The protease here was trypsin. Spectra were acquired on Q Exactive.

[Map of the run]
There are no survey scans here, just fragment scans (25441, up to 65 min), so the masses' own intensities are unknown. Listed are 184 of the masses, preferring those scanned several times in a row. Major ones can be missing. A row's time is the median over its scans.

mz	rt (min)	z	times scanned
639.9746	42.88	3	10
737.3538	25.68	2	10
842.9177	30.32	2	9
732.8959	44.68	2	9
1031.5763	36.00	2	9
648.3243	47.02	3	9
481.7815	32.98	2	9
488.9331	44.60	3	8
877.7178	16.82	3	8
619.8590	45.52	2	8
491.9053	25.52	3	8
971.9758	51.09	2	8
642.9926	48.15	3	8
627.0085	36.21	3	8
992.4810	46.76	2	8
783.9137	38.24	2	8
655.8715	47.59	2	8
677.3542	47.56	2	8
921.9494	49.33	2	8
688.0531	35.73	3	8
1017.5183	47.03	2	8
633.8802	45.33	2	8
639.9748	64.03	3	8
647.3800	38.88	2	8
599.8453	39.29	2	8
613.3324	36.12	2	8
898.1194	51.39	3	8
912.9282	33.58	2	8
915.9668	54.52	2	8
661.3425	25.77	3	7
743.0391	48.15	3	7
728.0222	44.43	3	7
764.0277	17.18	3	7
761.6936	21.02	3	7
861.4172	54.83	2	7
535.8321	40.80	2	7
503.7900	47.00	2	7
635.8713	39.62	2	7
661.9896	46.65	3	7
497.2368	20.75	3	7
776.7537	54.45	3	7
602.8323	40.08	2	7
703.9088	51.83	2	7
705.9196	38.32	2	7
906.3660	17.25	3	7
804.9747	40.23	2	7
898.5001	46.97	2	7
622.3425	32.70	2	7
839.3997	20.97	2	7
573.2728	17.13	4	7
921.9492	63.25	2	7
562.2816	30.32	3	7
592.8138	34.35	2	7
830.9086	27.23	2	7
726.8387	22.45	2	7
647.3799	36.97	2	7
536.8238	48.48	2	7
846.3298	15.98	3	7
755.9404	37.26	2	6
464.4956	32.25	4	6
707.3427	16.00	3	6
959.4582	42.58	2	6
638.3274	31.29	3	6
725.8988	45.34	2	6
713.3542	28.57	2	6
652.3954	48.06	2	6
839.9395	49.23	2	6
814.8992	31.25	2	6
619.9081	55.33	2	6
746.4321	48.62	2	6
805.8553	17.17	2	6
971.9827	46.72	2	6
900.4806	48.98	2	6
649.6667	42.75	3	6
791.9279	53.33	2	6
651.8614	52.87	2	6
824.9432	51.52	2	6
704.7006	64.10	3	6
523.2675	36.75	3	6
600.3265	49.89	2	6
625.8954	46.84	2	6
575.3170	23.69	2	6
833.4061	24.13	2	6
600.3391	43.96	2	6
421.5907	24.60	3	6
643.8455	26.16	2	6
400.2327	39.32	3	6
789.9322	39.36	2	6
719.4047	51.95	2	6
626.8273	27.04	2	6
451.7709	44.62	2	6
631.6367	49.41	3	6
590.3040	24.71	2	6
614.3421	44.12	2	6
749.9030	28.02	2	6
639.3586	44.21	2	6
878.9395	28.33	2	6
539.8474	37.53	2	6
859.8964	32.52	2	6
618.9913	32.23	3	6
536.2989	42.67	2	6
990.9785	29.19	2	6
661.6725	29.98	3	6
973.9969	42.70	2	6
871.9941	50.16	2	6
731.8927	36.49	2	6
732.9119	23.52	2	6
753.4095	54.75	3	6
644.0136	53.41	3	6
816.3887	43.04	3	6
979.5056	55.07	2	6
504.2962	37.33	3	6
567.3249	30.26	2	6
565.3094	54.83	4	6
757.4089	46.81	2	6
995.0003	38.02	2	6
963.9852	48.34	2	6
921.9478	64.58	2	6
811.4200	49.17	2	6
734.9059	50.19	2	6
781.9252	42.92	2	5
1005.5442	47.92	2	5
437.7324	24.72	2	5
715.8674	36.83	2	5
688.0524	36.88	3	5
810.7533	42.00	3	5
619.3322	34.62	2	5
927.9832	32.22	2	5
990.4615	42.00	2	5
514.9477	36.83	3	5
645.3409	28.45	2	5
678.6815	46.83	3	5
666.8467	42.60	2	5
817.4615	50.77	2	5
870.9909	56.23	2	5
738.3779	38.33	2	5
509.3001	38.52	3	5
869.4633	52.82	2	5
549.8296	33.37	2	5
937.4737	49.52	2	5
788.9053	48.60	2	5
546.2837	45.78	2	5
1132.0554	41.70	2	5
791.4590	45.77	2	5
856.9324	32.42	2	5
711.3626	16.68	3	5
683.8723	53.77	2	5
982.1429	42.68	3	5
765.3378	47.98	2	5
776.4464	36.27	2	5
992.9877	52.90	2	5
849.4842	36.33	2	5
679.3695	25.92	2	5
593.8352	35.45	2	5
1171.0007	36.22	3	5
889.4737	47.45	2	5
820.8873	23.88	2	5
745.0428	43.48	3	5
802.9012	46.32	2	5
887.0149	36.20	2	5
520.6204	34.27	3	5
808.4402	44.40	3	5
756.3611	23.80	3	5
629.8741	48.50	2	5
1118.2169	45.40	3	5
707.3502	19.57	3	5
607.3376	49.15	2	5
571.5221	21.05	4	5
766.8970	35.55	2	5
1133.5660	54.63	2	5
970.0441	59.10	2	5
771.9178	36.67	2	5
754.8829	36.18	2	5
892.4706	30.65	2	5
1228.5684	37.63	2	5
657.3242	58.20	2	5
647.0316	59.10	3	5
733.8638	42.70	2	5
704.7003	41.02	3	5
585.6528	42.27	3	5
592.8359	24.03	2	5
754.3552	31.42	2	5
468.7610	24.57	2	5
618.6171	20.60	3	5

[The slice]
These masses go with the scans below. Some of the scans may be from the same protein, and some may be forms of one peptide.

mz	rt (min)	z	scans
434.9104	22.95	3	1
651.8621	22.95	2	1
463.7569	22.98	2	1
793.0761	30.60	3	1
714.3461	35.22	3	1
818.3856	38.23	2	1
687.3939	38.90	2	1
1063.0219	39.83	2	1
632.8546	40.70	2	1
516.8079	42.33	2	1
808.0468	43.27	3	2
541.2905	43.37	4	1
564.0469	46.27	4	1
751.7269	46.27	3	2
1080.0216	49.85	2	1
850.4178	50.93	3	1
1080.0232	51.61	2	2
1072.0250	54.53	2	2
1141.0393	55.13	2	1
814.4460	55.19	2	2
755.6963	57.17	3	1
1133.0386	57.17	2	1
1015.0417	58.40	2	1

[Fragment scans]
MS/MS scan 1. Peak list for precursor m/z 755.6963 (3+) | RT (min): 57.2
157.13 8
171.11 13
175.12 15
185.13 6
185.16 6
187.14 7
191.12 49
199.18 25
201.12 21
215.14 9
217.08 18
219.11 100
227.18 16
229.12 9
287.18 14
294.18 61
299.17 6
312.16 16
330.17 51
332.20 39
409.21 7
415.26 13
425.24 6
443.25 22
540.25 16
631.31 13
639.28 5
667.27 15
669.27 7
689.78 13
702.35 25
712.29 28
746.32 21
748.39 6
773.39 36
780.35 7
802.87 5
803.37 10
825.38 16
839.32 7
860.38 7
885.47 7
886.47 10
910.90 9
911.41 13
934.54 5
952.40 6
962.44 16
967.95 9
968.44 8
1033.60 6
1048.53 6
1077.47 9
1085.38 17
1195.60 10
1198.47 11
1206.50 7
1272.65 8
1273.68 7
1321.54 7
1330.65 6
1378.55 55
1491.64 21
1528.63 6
Call: FAILTDILGDEDHLGDMDFK
Chance of being right: 99%
Also possible: none in contention
Ion assignments: 219.11 = b2, 294.18 = y2, 1378.55 = y12, 330.17 = int LTD, 191.12 = a2, 332.20 = b3, 712.29 = y6, 199.18 = int IL-CO, 443.25 = int ILTD, 1491.64 = y13, 201.12 = int DI-CO, 746.32 = y13++, 217.08 = int TD, 227.18 = int IL, 962.44 = y8, 312.16 = int LTD-H2O, 825.38 = y7, 540.25 = y4, 689.78 = y12++, 911.41 = y16++ iso1, 803.37 = y14++ iso1, 910.90 = y16++, 229.12 = int DI, 215.14 = int LT, 1077.47 = y9, 157.13 = int AI-CO, 1206.50 = y10, 187.14 = int LT-CO, 409.21 = y3, 860.38 = y15++, 1321.54 = y11, 185.13 = int AI, 802.87 = y14++
Apparently also in the isolation window: VAVTELAHIVDETLAANNLDR, 3+, precursor 755.40. Ions: 171.11 = b2, 175.12 = y1, 631.31 = y5, 702.35 = y6, 773.39 = y7, 886.47 = y8, 934.54 = b9, 1033.60 = b10, 1330.65 = y12

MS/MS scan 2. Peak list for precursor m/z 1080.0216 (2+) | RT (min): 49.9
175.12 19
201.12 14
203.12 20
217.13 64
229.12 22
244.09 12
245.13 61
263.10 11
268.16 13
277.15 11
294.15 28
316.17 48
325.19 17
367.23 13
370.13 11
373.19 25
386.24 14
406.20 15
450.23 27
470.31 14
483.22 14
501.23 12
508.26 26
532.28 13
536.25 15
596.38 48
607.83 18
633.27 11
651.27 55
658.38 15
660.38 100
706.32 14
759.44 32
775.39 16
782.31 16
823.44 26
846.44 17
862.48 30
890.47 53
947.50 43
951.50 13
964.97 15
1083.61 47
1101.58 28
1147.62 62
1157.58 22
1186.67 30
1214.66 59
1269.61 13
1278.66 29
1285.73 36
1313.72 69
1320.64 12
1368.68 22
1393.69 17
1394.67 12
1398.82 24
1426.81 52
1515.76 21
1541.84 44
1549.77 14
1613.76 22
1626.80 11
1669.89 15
Call: MVPFAGYDMPVQYPLGVM(ox)K
Chance of being right: 99%
Also possible: none in contention
Ion assignments: 660.38 = y6, 1147.62 = y10, 1214.66 = y11-CH4SO, 651.27 = int PFAGYD, 596.38 = y6-CH4SO, 316.17 = int PFA, 759.44 = y7-CH4SO, 1278.66 = y11, 294.15 = y2, 823.44 = y7, 373.19 = int PFAG, 1613.76 = y14, 203.12 = a2, 325.19 = int PVQ, 1393.69 = y12, 964.97 = y17++, 536.25 = int PFAGY, 386.24 = y4-CH4SO, 1549.77 = y14-CH4SO, 951.50 = y8, 268.16 = int PLG, 367.23 = int PLGV

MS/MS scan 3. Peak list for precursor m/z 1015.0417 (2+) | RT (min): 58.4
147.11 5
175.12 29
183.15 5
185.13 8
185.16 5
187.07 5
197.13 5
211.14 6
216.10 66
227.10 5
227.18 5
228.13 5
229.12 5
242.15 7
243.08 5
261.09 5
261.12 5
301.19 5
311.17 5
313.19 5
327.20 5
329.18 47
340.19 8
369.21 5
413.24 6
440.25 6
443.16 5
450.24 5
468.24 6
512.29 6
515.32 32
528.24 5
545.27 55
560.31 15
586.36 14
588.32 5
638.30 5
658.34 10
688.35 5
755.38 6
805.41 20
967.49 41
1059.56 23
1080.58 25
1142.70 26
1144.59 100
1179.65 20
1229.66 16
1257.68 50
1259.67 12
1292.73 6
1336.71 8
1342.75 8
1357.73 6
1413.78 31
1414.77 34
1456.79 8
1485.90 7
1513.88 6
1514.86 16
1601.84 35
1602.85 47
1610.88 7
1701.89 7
Call: TNLVGMGVLPLEFLPGTDR
Chance of being right: 99%
Also possible: none in contention
Ion assignments: 1144.59 = y10, 216.10 = b2, 545.27 = y5, 1257.68 = y11, 329.18 = b3, 1602.85 = y15 iso1, 1601.84 = y15, 1414.77 = y13 iso1, 1413.78 = y13, 175.12 = y1, 805.41 = y7, 658.34 = y6, 340.19 = int PLE, 755.38 = b8-NH3, 211.14 = int LP, 468.24 = b5-NH3, 301.19 = a3, 528.24 = y5-NH3, 183.15 = int LP-CO, 369.21 = int LPGT, 327.20 = int NLV, 228.13 = int NL, 311.17 = b3-H2O

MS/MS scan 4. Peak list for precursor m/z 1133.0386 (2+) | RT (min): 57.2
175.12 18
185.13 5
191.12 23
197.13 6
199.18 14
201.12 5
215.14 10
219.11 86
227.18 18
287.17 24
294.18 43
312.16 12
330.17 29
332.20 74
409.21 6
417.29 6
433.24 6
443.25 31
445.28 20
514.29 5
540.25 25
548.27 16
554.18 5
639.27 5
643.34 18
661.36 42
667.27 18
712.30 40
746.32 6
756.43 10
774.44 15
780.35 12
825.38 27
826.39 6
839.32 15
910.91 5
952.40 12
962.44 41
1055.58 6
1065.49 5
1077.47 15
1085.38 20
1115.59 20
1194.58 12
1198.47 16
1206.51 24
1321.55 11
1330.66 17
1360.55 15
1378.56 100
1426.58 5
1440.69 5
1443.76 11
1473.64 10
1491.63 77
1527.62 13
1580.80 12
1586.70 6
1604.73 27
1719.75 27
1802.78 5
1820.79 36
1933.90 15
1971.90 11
The same neutral mass as scan 1, at another charge and at about the same time. Shared peaks include that scan's y8, y9, y10, y11, y12, y13, y13++ and y16++.
Call: FAILTDILGDEDHLGDMDFK
Chance of being right: 99%
Also possible: none in contention
Ion assignments: 1378.56 = y12, 219.11 = b2, 1491.63 = y13, 332.20 = b3, 294.18 = y2, 661.36 = b6, 962.44 = y8, 712.30 = y6, 1820.79 = y16, 443.25 = int ILTD, 330.17 = int LTD, 1604.73 = y14, 1719.75 = y15, 825.38 = y7, 540.25 = y4, 1206.51 = y10, 191.12 = a2, 445.28 = b4, 643.34 = b6-H2O, 227.18 = int IL, 1360.55 = y12-H2O, 774.44 = b7, 1077.47 = y9, 1933.90 = y17, 199.18 = int IL-CO, 312.16 = int LTD-H2O, 1971.90 = b18, 1321.55 = y11, 215.14 = int LT, 756.43 = b7-H2O, 1473.64 = y13-H2O, 417.29 = a4, 746.32 = y13++, 409.21 = y3, 197.13 = int LT-H2O, 1586.70 = y14-H2O, 1440.69 = b13, 1802.78 = y16-H2O, 910.91 = y16++, 185.13 = int AI

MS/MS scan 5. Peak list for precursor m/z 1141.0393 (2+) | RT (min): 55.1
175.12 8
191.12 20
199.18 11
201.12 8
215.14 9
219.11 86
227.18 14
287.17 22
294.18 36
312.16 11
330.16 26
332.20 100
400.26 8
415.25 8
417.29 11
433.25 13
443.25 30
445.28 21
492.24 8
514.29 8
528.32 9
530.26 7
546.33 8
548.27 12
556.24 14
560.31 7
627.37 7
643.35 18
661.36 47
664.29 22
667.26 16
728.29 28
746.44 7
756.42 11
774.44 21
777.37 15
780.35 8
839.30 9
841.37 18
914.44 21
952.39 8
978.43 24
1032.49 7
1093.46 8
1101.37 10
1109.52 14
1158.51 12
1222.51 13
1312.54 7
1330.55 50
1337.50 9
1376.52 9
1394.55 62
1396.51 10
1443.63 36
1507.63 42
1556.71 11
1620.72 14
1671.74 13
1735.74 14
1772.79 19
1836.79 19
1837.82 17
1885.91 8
Relative to scan 1, this peptide measures about 16.00 Da heavier. The peaks in common include scan 1's b2, b3 and y2. Moved by the same mass: that scan's y4 to 556.24, y6 to 728.29, y7 to 841.37, y8 to 978.43, y9 to 1093.46.
Call: FAILTDILGDEDHLGDM(ox)DFK
Chance of being right: 99%
Also possible: none in contention
Ion assignments: 332.20 = b3, 219.11 = b2, 1394.55 = y12, 1330.55 = y12-CH4SO, 661.36 = b6, 1507.63 = y13, 1443.63 = y13-CH4SO, 294.18 = y2, 443.25 = int ILTD, 728.29 = y6, 330.16 = int LTD, 978.43 = y8, 664.29 = y6-CH4SO, 914.44 = y8-CH4SO, 774.44 = b7, 445.28 = b4, 191.12 = a2, 1772.79 = y16-CH4SO, 1836.79 = y16, 841.37 = y7, 643.35 = b6-H2O, 777.37 = y7-CH4SO, 227.18 = int IL, 1620.72 = y14, 556.24 = y4, 1735.74 = y15, 1671.74 = y15-CH4SO, 1222.51 = y10, 1158.51 = y10-CH4SO, 756.42 = b7-H2O, 312.16 = int LTD-H2O, 199.18 = int IL-CO, 417.29 = a4, 215.14 = int LT, 528.32 = b5-H2O, 1376.52 = y12-H2O, 492.24 = y4-CH4SO, 1093.46 = y9, 546.33 = b5, 746.44 = a7

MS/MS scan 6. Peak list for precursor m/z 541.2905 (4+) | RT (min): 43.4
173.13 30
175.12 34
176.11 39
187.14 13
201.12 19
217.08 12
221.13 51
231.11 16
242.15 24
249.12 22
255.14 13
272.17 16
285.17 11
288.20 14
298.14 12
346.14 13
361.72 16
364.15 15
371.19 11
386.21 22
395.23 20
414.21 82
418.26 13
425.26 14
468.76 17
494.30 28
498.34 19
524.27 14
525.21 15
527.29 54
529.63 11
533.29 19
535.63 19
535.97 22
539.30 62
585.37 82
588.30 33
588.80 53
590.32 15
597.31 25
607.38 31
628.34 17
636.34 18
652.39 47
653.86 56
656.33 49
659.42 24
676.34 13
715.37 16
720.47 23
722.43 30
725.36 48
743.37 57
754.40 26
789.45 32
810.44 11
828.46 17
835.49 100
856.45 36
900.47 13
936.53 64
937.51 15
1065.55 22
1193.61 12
Call: RQELESLLQEFHINHIR
Chance of being right: 99%
Also possible: none in contention
Ion assignments: 414.21 = b3, 539.30 = y4, 743.37 = b6, 653.86 = y10++, 527.29 = b4, 588.80 = y9-NH3++, 656.33 = b5, 725.36 = b6-H2O, 652.39 = y5, 856.45 = b7, 175.12 = y1, 588.30 = y9-H2O++, 789.45 = y6, 173.13 = int SL-CO, 597.31 = y9++, 242.15 = int LQ, 1065.55 = y8, 386.21 = a3, 395.23 = y6++, 533.29 = y8++, 201.12 = int SL, 468.76 = y7++, 628.34 = a5, 828.46 = a7, 715.37 = a6, 425.26 = y3, 288.20 = y2, 524.27 = y8-H2O++, 255.14 = b4-H2O++, 1193.61 = y9, 217.08 = int ES, 285.17 = b2, 371.19 = int QEL

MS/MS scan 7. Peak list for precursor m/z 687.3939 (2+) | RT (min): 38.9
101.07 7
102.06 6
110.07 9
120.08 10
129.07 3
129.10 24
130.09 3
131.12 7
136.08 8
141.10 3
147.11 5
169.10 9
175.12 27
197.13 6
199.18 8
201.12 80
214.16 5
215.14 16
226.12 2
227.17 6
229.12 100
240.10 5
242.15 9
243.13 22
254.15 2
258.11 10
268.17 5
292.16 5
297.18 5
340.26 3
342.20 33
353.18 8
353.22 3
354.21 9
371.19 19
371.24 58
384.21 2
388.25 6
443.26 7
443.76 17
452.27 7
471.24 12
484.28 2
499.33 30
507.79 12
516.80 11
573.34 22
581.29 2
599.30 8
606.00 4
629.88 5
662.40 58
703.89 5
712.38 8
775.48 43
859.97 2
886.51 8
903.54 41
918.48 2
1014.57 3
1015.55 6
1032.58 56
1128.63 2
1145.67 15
Call: DLLEQLYKPVR
Chance of being right: 99%
Also possible: none in contention
Ion assignments: 229.12 = b2, 201.12 = a2, 371.24 = y3, 662.40 = y5, 1032.58 = y8, 775.48 = y6, 903.54 = y7, 342.20 = b3, 499.33 = y4, 175.12 = y1, 243.13 = int LE, 573.34 = y9++, 371.19 = int LEQ, 443.76 = y7-NH3++, 215.14 = int LE-CO, 1145.67 = y9, 471.24 = b4, 507.79 = y8-H2O++, 516.80 = y8++, 258.11 = int EQ, 242.15 = int QL, 354.21 = y3-NH3, 599.30 = b5, 353.18 = int LEQ-H2O, 886.51 = y7-NH3, 199.18 = int LL-CO, 136.08 = imm(Y), 712.38 = b6, 101.07 = imm(Q), 452.27 = y7++, 388.25 = y6++, 1015.55 = y8-NH3, 227.17 = int LL, 102.06 = imm(E), 197.13 = int PV, 240.10 = int EQ-H2O, 629.88 = y10++, 214.16 = int QL-CO, 292.16 = int YK, 1014.57 = y8-H2O, 581.29 = b5-H2O, 484.28 = int LLEQ, 1128.63 = y9-NH3

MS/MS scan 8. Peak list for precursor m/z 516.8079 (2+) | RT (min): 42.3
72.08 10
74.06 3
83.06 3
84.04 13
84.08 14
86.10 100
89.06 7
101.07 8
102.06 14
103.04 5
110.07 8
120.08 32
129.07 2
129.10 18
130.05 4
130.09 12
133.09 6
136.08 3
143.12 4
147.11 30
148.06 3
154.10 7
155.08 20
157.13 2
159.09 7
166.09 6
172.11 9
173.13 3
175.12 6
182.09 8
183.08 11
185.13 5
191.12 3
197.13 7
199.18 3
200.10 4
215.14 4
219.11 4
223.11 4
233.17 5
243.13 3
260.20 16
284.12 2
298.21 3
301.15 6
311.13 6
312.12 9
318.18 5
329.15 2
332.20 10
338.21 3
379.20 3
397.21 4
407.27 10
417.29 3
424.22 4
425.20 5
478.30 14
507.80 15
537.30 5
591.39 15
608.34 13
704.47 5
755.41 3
Call: QAEILAFIK
Chance of being right: 99%
Also possible: none in contention
Ion assignments: 86.10 = imm(L/I), 120.08 = imm(F), 147.11 = y1, 129.10 = y1-H2O, 260.20 = y2, 591.39 = y5, 507.80 = precursor-H2O++, 102.06 = imm(E), 478.30 = y4, 84.08 = imm(K-NH3), 608.34 = b6-H2O, 84.04 = imm(E-H2O), 130.09 = y1-NH3, 183.08 = b2-NH3, 407.27 = y3, 332.20 = int LAF, 172.11 = a2, 312.12 = b3-NH3, 182.09 = b2-H2O, 101.07 = a1, 301.15 = a3, 311.13 = b3-H2O, 704.47 = y6, 425.20 = b4-NH3, 185.13 = int LA, 537.30 = b5-H2O, 219.11 = int AF, 424.22 = b4-H2O, 200.10 = b2, 215.14 = int EI-CO, 191.12 = int AF-CO, 298.21 = int ILA, 243.13 = int EI, 755.41 = b7-H2O, 157.13 = int LA-CO, 329.15 = b3

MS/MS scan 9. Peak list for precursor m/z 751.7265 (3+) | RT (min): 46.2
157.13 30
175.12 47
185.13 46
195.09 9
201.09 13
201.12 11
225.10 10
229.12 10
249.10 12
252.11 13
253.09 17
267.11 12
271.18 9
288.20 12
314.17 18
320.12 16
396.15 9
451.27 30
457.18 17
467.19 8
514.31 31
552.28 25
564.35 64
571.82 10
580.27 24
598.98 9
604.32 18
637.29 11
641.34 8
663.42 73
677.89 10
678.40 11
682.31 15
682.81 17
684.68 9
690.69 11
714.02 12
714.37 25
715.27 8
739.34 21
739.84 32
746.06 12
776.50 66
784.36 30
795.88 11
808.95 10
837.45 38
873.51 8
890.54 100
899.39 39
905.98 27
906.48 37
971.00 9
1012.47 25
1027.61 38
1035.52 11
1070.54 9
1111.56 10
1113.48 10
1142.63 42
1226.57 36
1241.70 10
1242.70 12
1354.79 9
Call: IAEEHGFDLVDHNLVLYIR
Chance of being right: 99%
Also possible: none in contention
Ion assignments: 890.54 = y7, 663.42 = y5, 776.50 = y6, 564.35 = y4, 175.12 = y1, 185.13 = b2, 1142.63 = y9, 899.39 = b8, 837.45 = y14++, 1027.61 = y8, 906.48 = y15++ iso1, 1226.57 = b11, 739.84 = b13++ iso1, 514.31 = y8++, 157.13 = a2, 451.27 = y3, 784.36 = b7, 905.98 = y15++, 552.28 = a5, 1012.47 = b9, 580.27 = b5, 739.34 = b13++, 314.17 = b3, 457.18 = int HGFD, 253.09 = int DH, 682.81 = b12++ iso1, 320.12 = int GFD, 682.31 = b12++, 201.09 = int AE, 252.11 = int HN, 249.10 = int EH-H2O, 267.11 = int EH, 288.20 = y2, 746.06 = precursor-NH3+++, 1242.70 = y10 iso1, 201.12 = int DL-CO, 678.40 = y11++ iso1, 795.88 = b14++, 637.29 = b6, 225.10 = int DH-CO, 677.89 = y11++, 808.95 = y13++, 229.12 = int DL, 571.82 = y9++, 1241.70 = y10, 396.15 = int EEH, 1354.79 = y11, 195.09 = int HG, 271.18 = y2-NH3, 1070.54 = y18++, 467.19 = int AEEH

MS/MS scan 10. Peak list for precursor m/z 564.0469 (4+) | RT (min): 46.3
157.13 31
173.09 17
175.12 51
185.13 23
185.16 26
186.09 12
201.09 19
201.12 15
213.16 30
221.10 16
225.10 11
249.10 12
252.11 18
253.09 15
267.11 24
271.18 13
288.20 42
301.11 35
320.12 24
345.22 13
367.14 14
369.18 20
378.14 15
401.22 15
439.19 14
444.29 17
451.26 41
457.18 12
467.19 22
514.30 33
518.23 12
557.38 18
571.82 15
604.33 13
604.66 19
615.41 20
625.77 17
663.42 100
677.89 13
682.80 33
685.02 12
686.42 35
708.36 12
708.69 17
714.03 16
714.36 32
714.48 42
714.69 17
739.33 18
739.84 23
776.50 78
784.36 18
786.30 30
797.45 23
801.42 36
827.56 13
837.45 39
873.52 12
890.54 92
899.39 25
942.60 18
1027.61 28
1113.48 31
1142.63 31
Same neutral mass as scan 9, in a different charge state and at about the same time. Recurring here: scan 9's y6, y7, y8, y8++, y9, y9++, y11++ and y14++.
Call: IAEEHGFDLVDHNLVLYIR
Chance of being right: 99%
Also possible: none in contention
Ion assignments: 663.42 = y5, 890.54 = y7, 776.50 = y6, 175.12 = y1, 288.20 = y2, 451.26 = y3, 837.45 = y14++, 514.30 = y8++, 714.36 = y18+++ iso1, 1142.63 = y9, 157.13 = a2, 213.16 = int LV, 1027.61 = y8, 185.16 = int LV-CO, 899.39 = b8, 267.11 = int EH, 320.12 = int GFD, 739.84 = b13++ iso1, 185.13 = b2, 467.19 = int AEEH, 201.09 = int AE, 604.66 = y15+++ iso1, 784.36 = b7, 252.11 = int HN, 739.33 = b13++, 173.09 = int AE-CO, 714.03 = y18+++, 253.09 = int DH, 571.82 = y9++, 367.14 = int DHN, 677.89 = y11++, 271.18 = y2-NH3, 604.33 = y15+++, 457.18 = int HGFD, 873.52 = y7-NH3, 249.10 = int EH-H2O, 225.10 = int DH-CO

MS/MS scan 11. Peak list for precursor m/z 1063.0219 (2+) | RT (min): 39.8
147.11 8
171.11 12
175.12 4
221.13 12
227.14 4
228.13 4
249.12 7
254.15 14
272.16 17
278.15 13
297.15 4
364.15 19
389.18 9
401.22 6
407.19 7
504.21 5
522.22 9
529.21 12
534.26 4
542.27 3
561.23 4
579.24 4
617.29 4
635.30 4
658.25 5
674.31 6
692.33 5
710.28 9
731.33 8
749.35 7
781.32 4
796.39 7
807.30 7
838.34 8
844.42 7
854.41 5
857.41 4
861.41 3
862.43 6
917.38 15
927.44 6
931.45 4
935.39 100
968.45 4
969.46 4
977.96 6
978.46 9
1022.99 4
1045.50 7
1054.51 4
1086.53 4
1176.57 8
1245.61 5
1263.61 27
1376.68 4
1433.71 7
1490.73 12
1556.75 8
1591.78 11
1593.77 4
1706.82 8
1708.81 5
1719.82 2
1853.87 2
Call: GITFDTGGISLKPGAGMDEMK
Chance of being right: 99%
Also possible: none in contention
Ion assignments: 935.39 = y9, 1263.61 = y12, 364.15 = int TFD, 272.16 = b3, 917.38 = y9-H2O, 254.15 = b3-H2O, 278.15 = y2, 1490.73 = y15, 171.11 = b2, 529.21 = int PGAGMD, 221.13 = int TF-CO, 1591.78 = y16, 710.28 = y6, 389.18 = y3-H2O, 978.46 = y19++ iso1, 522.22 = y4, 147.11 = y1, 838.34 = y8, 1176.57 = y11, 1706.82 = y17, 731.33 = b8-H2O, 407.19 = y3, 1433.71 = y14, 796.39 = y16++, 749.35 = b8, 249.12 = int TF, 844.42 = b9-H2O, 977.96 = y19++, 401.22 = b4-H2O, 927.44 = y18++, 674.31 = b7-H2O, 862.43 = b9, 504.21 = y4-H2O, 692.33 = b7, 1245.61 = y12-H2O, 1054.51 = precursor-NH3++, 781.32 = y7, 931.45 = b10-H2O, 969.46 = y19-NH3++, 617.29 = b6-H2O, 635.30 = b6, 1376.68 = y13, 228.13 = int GGI, 534.26 = b5, 1853.87 = y18

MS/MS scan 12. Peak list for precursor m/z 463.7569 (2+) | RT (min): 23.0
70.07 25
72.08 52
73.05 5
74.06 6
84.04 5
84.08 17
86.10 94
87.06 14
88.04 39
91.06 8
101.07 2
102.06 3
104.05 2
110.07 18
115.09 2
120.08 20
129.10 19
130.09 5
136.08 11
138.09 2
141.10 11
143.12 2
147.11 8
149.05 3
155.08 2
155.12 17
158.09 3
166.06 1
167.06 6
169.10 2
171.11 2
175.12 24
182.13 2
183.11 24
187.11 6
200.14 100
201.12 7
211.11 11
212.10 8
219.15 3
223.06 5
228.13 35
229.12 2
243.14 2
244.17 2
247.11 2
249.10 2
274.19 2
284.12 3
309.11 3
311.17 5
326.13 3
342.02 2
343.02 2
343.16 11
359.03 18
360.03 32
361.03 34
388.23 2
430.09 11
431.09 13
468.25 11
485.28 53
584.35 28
Call: NLDVPNVR
Chance of being right: 99%
Also possible: none in contention
Ion assignments: 200.14 = a2, 86.10 = imm(L/I), 485.28 = y4, 72.08 = imm(V), 88.04 = imm(D), 228.13 = b2, 584.35 = y5, 70.07 = imm(P), 175.12 = y1, 87.06 = a1, 343.16 = b3, 211.11 = b2-NH3, 468.25 = y4-NH3, 212.10 = int PN, 201.12 = int LD-CO, 311.17 = int VPN, 326.13 = b3-NH3, 158.09 = y1-NH3, 229.12 = int LD, 274.19 = y2, 243.14 = y4++, 388.23 = y3

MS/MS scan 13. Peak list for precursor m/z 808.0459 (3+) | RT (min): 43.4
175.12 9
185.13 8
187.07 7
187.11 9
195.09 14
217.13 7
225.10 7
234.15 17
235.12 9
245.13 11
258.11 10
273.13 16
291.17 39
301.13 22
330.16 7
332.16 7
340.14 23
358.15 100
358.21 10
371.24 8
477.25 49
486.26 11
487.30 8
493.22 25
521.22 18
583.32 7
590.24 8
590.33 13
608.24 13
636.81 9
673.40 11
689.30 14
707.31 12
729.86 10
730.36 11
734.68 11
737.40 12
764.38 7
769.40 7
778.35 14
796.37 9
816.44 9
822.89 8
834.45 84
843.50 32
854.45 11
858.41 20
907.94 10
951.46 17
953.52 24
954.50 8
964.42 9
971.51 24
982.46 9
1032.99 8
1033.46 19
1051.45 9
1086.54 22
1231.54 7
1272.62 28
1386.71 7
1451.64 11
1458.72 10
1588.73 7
Call: YGHYSVAGESVWDHPFLWGSK
Chance of being right: 99%
Also possible: none in contention
Ion assignments: 358.15 = b3, 834.45 = y7, 477.25 = y4, 291.17 = y3, 1272.62 = y10, 493.22 = a4, 971.51 = y8, 340.14 = b3-H2O, 1086.54 = y9, 301.13 = int HY, 858.41 = y15++, 521.22 = b4, 234.15 = y2, 951.46 = y17++, 273.13 = int HY-CO, 689.30 = b6-H2O, 778.35 = b7, 195.09 = int GH, 608.24 = b5, 590.33 = y5, 737.40 = y6, 707.31 = b6, 486.26 = y8++, 730.36 = y12++ iso1, 734.68 = y19+++, 245.13 = int PF, 1451.64 = b13, 1458.72 = y12, 258.11 = int AGE, 729.86 = y12++, 358.21 = int PFL, 907.94 = y16++, 1051.45 = b10, 964.42 = b9, 636.81 = y10++, 235.12 = int HP, 187.11 = int SV, 816.44 = y7-H2O, 822.89 = y14++, 1032.99 = y18++, 590.24 = b5-H2O, 187.07 = int GE, 217.13 = int PF-CO, 330.16 = a3

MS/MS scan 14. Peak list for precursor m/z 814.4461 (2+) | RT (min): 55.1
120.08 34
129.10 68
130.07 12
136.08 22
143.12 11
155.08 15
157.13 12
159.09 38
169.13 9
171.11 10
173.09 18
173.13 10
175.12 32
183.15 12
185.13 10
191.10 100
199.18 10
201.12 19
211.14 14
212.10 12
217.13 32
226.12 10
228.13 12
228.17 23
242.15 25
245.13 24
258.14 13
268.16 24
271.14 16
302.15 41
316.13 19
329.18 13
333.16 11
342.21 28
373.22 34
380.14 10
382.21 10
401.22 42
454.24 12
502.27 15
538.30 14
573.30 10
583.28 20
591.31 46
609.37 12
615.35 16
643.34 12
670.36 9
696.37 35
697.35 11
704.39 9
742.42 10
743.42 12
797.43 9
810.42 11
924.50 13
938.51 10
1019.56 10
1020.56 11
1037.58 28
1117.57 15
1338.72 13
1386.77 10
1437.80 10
Call: VKNPGLWELPFGVTA
Chance of being right: 99%
Also possible: none in contention
Ion assignments: 191.10 = y2, 591.31 = y6, 401.22 = int PFGV, 302.15 = int PFG, 159.09 = imm(W), 696.37 = int PGLWEL, 120.08 = imm(F), 1037.58 = b9, 342.21 = b3, 268.16 = int PGL, 228.17 = b2, 583.28 = int PGLWE, 173.09 = y2-H2O, 502.27 = int PFGVT, 211.14 = b2-NH3, 924.50 = b8, 258.14 = int GVT, 329.18 = y4-H2O, 1338.72 = b12, 454.24 = int PGLW, 609.37 = b6, 1020.56 = b9-NH3, 1019.56 = b9-H2O, 573.30 = y6-H2O, 382.21 = int NPGL, 1437.80 = b13, 704.39 = y7

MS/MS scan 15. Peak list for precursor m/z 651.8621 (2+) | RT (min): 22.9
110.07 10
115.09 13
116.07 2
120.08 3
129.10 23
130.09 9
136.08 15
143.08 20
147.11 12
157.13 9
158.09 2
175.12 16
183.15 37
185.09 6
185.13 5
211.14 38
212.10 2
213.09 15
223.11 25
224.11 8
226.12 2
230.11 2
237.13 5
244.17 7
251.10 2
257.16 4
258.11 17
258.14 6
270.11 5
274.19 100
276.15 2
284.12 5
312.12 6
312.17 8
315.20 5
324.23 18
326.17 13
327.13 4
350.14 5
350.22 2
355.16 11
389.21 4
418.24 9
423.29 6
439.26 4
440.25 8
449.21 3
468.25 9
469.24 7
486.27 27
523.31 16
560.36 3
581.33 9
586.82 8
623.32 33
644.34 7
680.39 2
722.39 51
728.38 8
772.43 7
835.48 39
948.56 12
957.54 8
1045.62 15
Call: AADPIIVHPDVR
Chance of being right: 99%
Also possible: none in contention
Ion assignments: 274.19 = y2, 722.39 = y6, 835.48 = y7, 211.14 = int PI, 183.15 = int PI-CO, 623.32 = y5, 486.27 = y4, 143.08 = b2, 324.23 = int PII, 258.11 = b3, 523.31 = y9++, 175.12 = y1, 1045.62 = y9, 213.09 = int DP, 326.17 = int DPI, 115.09 = a2, 948.56 = y8, 355.16 = b4, 110.07 = imm(H), 468.25 = b5, 581.33 = b6, 418.24 = y7++, 440.25 = a5, 469.24 = y4-NH3, 423.29 = int PIIV, 185.09 = int DP-CO, 237.13 = int VH, 350.14 = int HPD, 284.12 = int ADP, 257.16 = y2-NH3, 439.26 = int DPII, 389.21 = y3, 560.36 = int PIIVH, 449.21 = int VHPD, 350.22 = int IVH, 230.11 = a3, 680.39 = b7, 158.09 = y1-NH3

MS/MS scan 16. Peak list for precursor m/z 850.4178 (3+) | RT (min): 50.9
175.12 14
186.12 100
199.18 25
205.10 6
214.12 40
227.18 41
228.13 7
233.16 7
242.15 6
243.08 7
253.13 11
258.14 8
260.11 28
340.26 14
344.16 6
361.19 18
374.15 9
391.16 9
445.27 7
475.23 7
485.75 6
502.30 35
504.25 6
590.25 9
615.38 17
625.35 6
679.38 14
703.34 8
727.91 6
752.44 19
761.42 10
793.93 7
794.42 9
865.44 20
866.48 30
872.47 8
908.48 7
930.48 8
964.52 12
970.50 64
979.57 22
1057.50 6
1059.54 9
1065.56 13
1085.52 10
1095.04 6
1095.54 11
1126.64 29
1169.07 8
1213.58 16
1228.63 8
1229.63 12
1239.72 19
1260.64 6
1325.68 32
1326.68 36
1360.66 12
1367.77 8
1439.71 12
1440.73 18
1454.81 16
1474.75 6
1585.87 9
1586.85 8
Call: NVFSNEDGTMSQLFLNHIGGLQK
Chance of being right: 99%
Also possible: none in contention
Ion assignments: 186.12 = a2, 214.12 = b2, 502.30 = y5, 866.48 = y8, 1126.64 = y10, 979.57 = y9, 752.44 = y7, 1239.72 = y11, 361.19 = b3, 615.38 = y6, 1454.81 = y13, 1095.54 = y20++ iso1, 1585.87 = y14, 1367.77 = y12, 872.47 = y16++, 258.14 = y2-NH3, 228.13 = int LN, 445.27 = y4, 1095.04 = y20++, 344.16 = b3-NH3, 727.91 = y13++, 242.15 = int QL
Apparently also in the isolation window: MQNPYTVADYLLDR, 2+, precursor 849.91. Ions: 175.12 = y1, 260.11 = b2, 374.15 = b3, 679.38 = y5, 865.44 = y7, 1065.56 = y9, 1228.63 = y10, 1325.68 = y11, 1439.71 = y12

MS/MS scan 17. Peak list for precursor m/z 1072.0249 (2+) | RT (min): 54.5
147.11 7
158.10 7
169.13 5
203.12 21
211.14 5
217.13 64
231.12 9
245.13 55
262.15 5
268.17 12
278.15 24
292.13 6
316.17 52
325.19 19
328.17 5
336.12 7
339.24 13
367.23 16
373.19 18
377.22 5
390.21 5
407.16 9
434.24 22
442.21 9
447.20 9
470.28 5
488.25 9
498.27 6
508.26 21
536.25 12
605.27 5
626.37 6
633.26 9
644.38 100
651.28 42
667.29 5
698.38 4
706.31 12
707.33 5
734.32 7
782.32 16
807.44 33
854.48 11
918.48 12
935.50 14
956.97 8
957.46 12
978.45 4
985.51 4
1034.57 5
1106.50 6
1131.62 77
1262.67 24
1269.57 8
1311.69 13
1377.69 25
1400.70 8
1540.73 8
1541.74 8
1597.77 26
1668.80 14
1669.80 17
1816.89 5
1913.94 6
Against scan 2, the neutral mass is about 15.99 Da lighter. Shifted by that mass: scan 2's y2 to 278.15, y6 to 644.38, y7 to 807.44, y8 to 935.50, y10 to 1131.62.
Call: MVPFAGYDMPVQYPLGVMK
Chance of being right: 99%
Also possible: none in contention
Ion assignments: 644.38 = y6, 1131.62 = y10, 217.13 = int PF-CO, 245.13 = int PF, 316.17 = int PFA, 651.28 = int PFAGYD, 807.44 = y7, 1597.77 = y14, 1377.69 = y12, 1262.67 = y11, 278.15 = y2, 434.24 = y4, 203.12 = a2, 325.19 = int PVQ, 373.19 = int PFAG, 1669.80 = y15 iso1, 367.23 = int PLGV, 1668.80 = y15, 935.50 = y8, 268.17 = int PLG, 918.48 = y8-NH3, 536.25 = int PFAGY, 231.12 = b2, 488.25 = int PVQY, 407.16 = int AGYD, 956.97 = y17++, 147.11 = y1, 336.12 = int GYD, 498.27 = int PLGVM, 292.13 = int QY, 328.17 = b3, 377.22 = y3, 1034.57 = y9, 211.14 = int PL

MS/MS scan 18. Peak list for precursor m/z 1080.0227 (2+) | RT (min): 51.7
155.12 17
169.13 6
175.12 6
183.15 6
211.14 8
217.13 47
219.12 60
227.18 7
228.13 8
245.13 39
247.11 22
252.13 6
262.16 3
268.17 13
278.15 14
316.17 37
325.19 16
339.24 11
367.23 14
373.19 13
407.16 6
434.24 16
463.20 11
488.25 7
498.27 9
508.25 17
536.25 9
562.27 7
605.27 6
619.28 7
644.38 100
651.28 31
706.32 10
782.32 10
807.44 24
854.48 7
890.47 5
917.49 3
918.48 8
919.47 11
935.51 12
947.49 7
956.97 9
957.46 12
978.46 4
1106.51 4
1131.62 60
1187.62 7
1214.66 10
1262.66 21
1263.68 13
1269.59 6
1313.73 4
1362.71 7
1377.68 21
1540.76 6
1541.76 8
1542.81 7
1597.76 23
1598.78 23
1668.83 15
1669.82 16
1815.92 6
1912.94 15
Against scan 17, the neutral mass is about 16.00 Da heavier. Shared peaks include that scan's y7, y8, y10, y11, y12, y14, y15 and y17++. Moved by the same mass: scan 17's b2 to 247.11.
Call: M(ox)VPFAGYDMPVQYPLGVMK
Chance of being right: 99%
Also possible: none in contention
Ion assignments: 644.38 = y6, 219.12 = a2, 1131.62 = y10, 217.13 = int PF-CO, 245.13 = int PF, 316.17 = a3, 651.28 = int PFAGYD, 807.44 = y7, 1597.76 = y14, 247.11 = b2, 1262.66 = y11, 1377.68 = y12, 434.24 = y4, 325.19 = int PVQ, 1912.94 = y17, 1668.83 = y15, 367.23 = int PLGV, 278.15 = y2, 373.19 = int PFAG, 268.17 = int PLG, 935.51 = y8, 536.25 = int PFAGY, 498.27 = b5-CH4SO, 956.97 = y17++, 228.13 = int VQ, 211.14 = int PL, 1541.76 = y13 iso1, 918.48 = y8-NH3, 488.25 = int PVQY, 562.27 = b5, 619.28 = b6, 183.15 = int PL-CO, 1540.76 = y13, 1815.92 = y16, 407.16 = int AGYD

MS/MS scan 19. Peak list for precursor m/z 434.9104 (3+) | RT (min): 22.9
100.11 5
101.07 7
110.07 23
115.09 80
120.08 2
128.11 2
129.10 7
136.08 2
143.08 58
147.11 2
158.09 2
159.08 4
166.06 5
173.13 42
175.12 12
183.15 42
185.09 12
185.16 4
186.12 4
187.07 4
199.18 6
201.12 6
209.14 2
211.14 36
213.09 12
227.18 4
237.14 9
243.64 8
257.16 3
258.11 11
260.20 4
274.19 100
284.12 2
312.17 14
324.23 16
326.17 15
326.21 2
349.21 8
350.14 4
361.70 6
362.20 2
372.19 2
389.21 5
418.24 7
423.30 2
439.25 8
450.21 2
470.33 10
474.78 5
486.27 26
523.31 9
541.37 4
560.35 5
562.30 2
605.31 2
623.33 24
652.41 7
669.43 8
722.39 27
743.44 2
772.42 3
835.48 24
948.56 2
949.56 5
Same neutral mass as scan 15, in a different charge state and at about the same time. Recurring here: scan 15's y3, y4, y5, y6, y7, y7++, y8 and y9++.
Call: AADPIIVHPDVR
Chance of being right: 99%
Also possible: none in contention
Ion assignments: 274.19 = y2, 115.09 = a2, 143.08 = b2, 183.15 = int PI-CO, 211.14 = int PI, 722.39 = y6, 486.27 = y4, 835.48 = y7, 623.33 = y5, 110.07 = imm(H), 324.23 = int PII, 326.17 = int DPI, 312.17 = y5++, 213.09 = int DP, 185.09 = int DP-CO, 175.12 = y1, 258.11 = b3, 237.14 = int VH, 523.31 = y9++, 243.64 = y4++, 439.25 = int DPII, 349.21 = y9+++, 418.24 = y7++, 199.18 = int II-CO, 361.70 = y6++, 389.21 = y3, 474.78 = y8++, 560.35 = int PIIVH, 187.07 = int AD, 227.18 = int II, 159.08 = int AD-CO, 350.14 = int HPD, 257.16 = y2-NH3, 209.14 = int VH-CO, 948.56 = y8, 423.30 = int PIIV, 284.12 = int ADP, 372.19 = y3-NH3, 605.31 = y5-H2O, 158.09 = y1-NH3

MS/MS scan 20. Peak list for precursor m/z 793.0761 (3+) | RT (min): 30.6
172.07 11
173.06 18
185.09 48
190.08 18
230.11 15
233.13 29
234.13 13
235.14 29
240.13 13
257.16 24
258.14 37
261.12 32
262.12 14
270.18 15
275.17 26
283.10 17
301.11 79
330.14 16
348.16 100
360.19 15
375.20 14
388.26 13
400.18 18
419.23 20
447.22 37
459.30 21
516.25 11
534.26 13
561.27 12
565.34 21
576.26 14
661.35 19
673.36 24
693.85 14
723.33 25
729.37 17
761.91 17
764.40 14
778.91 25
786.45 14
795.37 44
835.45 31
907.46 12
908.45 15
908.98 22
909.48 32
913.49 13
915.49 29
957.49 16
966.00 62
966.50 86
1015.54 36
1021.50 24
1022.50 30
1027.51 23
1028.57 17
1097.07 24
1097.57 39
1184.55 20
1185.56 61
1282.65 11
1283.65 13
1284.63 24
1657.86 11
Call: SPYVNFLVARPDNKDSDAIQK
Chance of being right: 99%
Also possible: none in contention
Ion assignments: 348.16 = b3, 966.50 = y17++ iso1, 966.00 = y17++, 185.09 = b2, 1097.57 = y19++ iso1, 258.14 = y2-NH3, 447.22 = b4, 1015.54 = y18++, 909.48 = y16++ iso1, 835.45 = y15++, 275.17 = y2, 778.91 = y14++, 1097.07 = y19++, 257.16 = y2-H2O, 908.98 = y16++, 459.30 = y4, 419.23 = a4, 661.35 = y6, 729.37 = y13++, 330.14 = b3-H2O, 957.49 = y17-NH3++, 360.19 = int PYV, 693.85 = y12++, 375.20 = int NFL, 388.26 = y3

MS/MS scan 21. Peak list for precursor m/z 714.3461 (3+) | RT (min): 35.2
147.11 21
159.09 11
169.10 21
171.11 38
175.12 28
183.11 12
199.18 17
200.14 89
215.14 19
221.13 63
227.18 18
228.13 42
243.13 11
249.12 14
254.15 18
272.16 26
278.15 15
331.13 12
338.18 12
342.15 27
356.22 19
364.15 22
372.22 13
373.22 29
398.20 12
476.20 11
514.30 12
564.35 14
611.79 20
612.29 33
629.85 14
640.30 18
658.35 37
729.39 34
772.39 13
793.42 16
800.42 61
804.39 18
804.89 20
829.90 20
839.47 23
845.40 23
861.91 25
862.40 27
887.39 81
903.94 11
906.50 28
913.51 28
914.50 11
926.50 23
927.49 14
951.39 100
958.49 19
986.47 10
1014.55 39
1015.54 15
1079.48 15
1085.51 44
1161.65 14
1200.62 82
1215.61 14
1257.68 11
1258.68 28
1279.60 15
Against scan 11, this peptide measures about 15.99 Da heavier. Recurring here: scan 11's b2, b3, y1 and y2. Shifted by that mass, divided by the ion's charge: that scan's y9 to 951.39, y12 to 1279.60, y16++ to 804.39.
Call: GITFDTGGISLKPGAGM(ox)DEMK
Chance of being right: 85%
Also possible: none in contention
Ion assignments: 951.39 = y9, 887.39 = y9-CH4SO, 171.11 = b2, 272.16 = b3, 861.91 = y17++, 147.11 = y1, 829.90 = y17-CH4SO++, 804.89 = y16++ iso1, 804.39 = y16++, 640.30 = y12++, 254.15 = b3-H2O, 1079.48 = y10, 1279.60 = y12, 278.15 = y2, 772.39 = y16-CH4SO++, 476.20 = y9++

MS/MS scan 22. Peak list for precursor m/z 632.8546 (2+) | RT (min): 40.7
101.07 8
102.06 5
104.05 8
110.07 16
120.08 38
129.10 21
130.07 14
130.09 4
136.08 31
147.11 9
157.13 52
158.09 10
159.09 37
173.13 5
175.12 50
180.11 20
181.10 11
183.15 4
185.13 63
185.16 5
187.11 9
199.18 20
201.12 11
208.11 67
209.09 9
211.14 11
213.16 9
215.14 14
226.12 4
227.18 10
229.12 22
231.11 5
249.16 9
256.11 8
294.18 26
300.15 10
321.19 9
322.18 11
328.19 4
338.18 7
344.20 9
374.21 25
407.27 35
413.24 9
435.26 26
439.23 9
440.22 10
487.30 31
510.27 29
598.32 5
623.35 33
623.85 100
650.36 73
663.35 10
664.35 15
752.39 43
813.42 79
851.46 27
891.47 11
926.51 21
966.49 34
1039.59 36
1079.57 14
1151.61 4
Call: QPLLYYLGAAR
Chance of being right: 99%
Also possible: none in contention
Ion assignments: 623.85 = precursor-H2O++, 813.42 = y7, 650.36 = y6, 208.11 = b2-H2O, 175.12 = y1, 1039.59 = y9, 136.08 = imm(Y), 487.30 = y5, 435.26 = b4-NH3, 374.21 = y4, 926.51 = y8, 199.18 = int LL-CO, 322.18 = b3-NH3, 211.14 = int PL, 158.09 = y1-NH3, 227.18 = int LL, 209.09 = b2-NH3, 321.19 = b3-H2O, 101.07 = a1, 598.32 = b5-NH3, 183.15 = int PL-CO, 226.12 = b2
Apparently also in the isolation window: LALDVEIATYR, 2+, precursor 632.35. Ions: 185.13 = b2, 338.18 = y2, 413.24 = b4, 439.23 = y3, 510.27 = y4, 623.35 = y5, 752.39 = y6, 851.46 = y7, 966.49 = y8, 1079.57 = y9

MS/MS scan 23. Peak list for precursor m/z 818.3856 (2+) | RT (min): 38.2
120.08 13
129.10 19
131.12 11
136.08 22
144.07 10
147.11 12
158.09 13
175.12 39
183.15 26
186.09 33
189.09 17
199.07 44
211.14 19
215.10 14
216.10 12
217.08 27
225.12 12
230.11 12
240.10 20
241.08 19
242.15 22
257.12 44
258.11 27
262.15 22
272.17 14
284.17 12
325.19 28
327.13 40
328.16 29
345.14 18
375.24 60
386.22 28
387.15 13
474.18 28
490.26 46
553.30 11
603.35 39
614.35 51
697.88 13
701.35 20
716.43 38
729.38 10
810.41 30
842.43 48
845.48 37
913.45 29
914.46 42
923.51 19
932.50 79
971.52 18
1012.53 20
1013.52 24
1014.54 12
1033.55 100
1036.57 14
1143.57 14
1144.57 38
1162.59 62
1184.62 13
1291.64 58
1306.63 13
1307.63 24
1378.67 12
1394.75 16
Call: DTQEETSELLDLSR
Chance of being right: 99%
Also possible: none in contention
Ion assignments: 1033.55 = y9, 932.50 = y8, 1162.59 = y10, 375.24 = y3, 1291.64 = y11, 490.26 = y4, 199.07 = b2-H2O, 327.13 = b3-H2O, 603.35 = y5, 175.12 = y1, 716.43 = y6, 845.48 = y7, 474.18 = b4, 258.11 = int QE, 217.08 = b2, 262.15 = y2, 701.35 = y12-H2O++, 240.10 = int QE-H2O, 345.14 = b3, 189.09 = a2, 158.09 = y1-NH3, 387.15 = int QEE, 230.11 = int TQ

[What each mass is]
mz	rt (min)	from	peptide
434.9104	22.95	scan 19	AADPIIVHPDVR
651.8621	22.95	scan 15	AADPIIVHPDVR
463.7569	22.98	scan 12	NLDVPNVR
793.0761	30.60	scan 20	SPYVNFLVARPDNKDSDAIQK
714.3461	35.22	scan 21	GITFDTGGISLKPGAGM(ox)DEMK
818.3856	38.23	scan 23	DTQEETSELLDLSR
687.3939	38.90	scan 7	DLLEQLYKPVR
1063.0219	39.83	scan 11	GITFDTGGISLKPGAGMDEMK
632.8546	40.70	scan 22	QPLLYYLGAAR
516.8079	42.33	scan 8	QAEILAFIK
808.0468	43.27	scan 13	YGHYSVAGESVWDHPFLWGSK
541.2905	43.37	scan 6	RQELESLLQEFHINHIR
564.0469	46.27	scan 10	IAEEHGFDLVDHNLVLYIR
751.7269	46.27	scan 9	IAEEHGFDLVDHNLVLYIR
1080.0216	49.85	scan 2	MVPFAGYDMPVQYPLGVM(ox)K
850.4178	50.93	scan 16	NVFSNEDGTMSQLFLNHIGGLQK
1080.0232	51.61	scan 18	M(ox)VPFAGYDMPVQYPLGVMK
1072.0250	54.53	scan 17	MVPFAGYDMPVQYPLGVMK
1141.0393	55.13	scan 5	FAILTDILGDEDHLGDM(ox)DFK
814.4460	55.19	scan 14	VKNPGLWELPFGVTA
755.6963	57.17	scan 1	FAILTDILGDEDHLGDMDFK
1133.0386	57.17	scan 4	FAILTDILGDEDHLGDMDFK
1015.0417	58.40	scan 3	TNLVGMGVLPLEFLPGTDR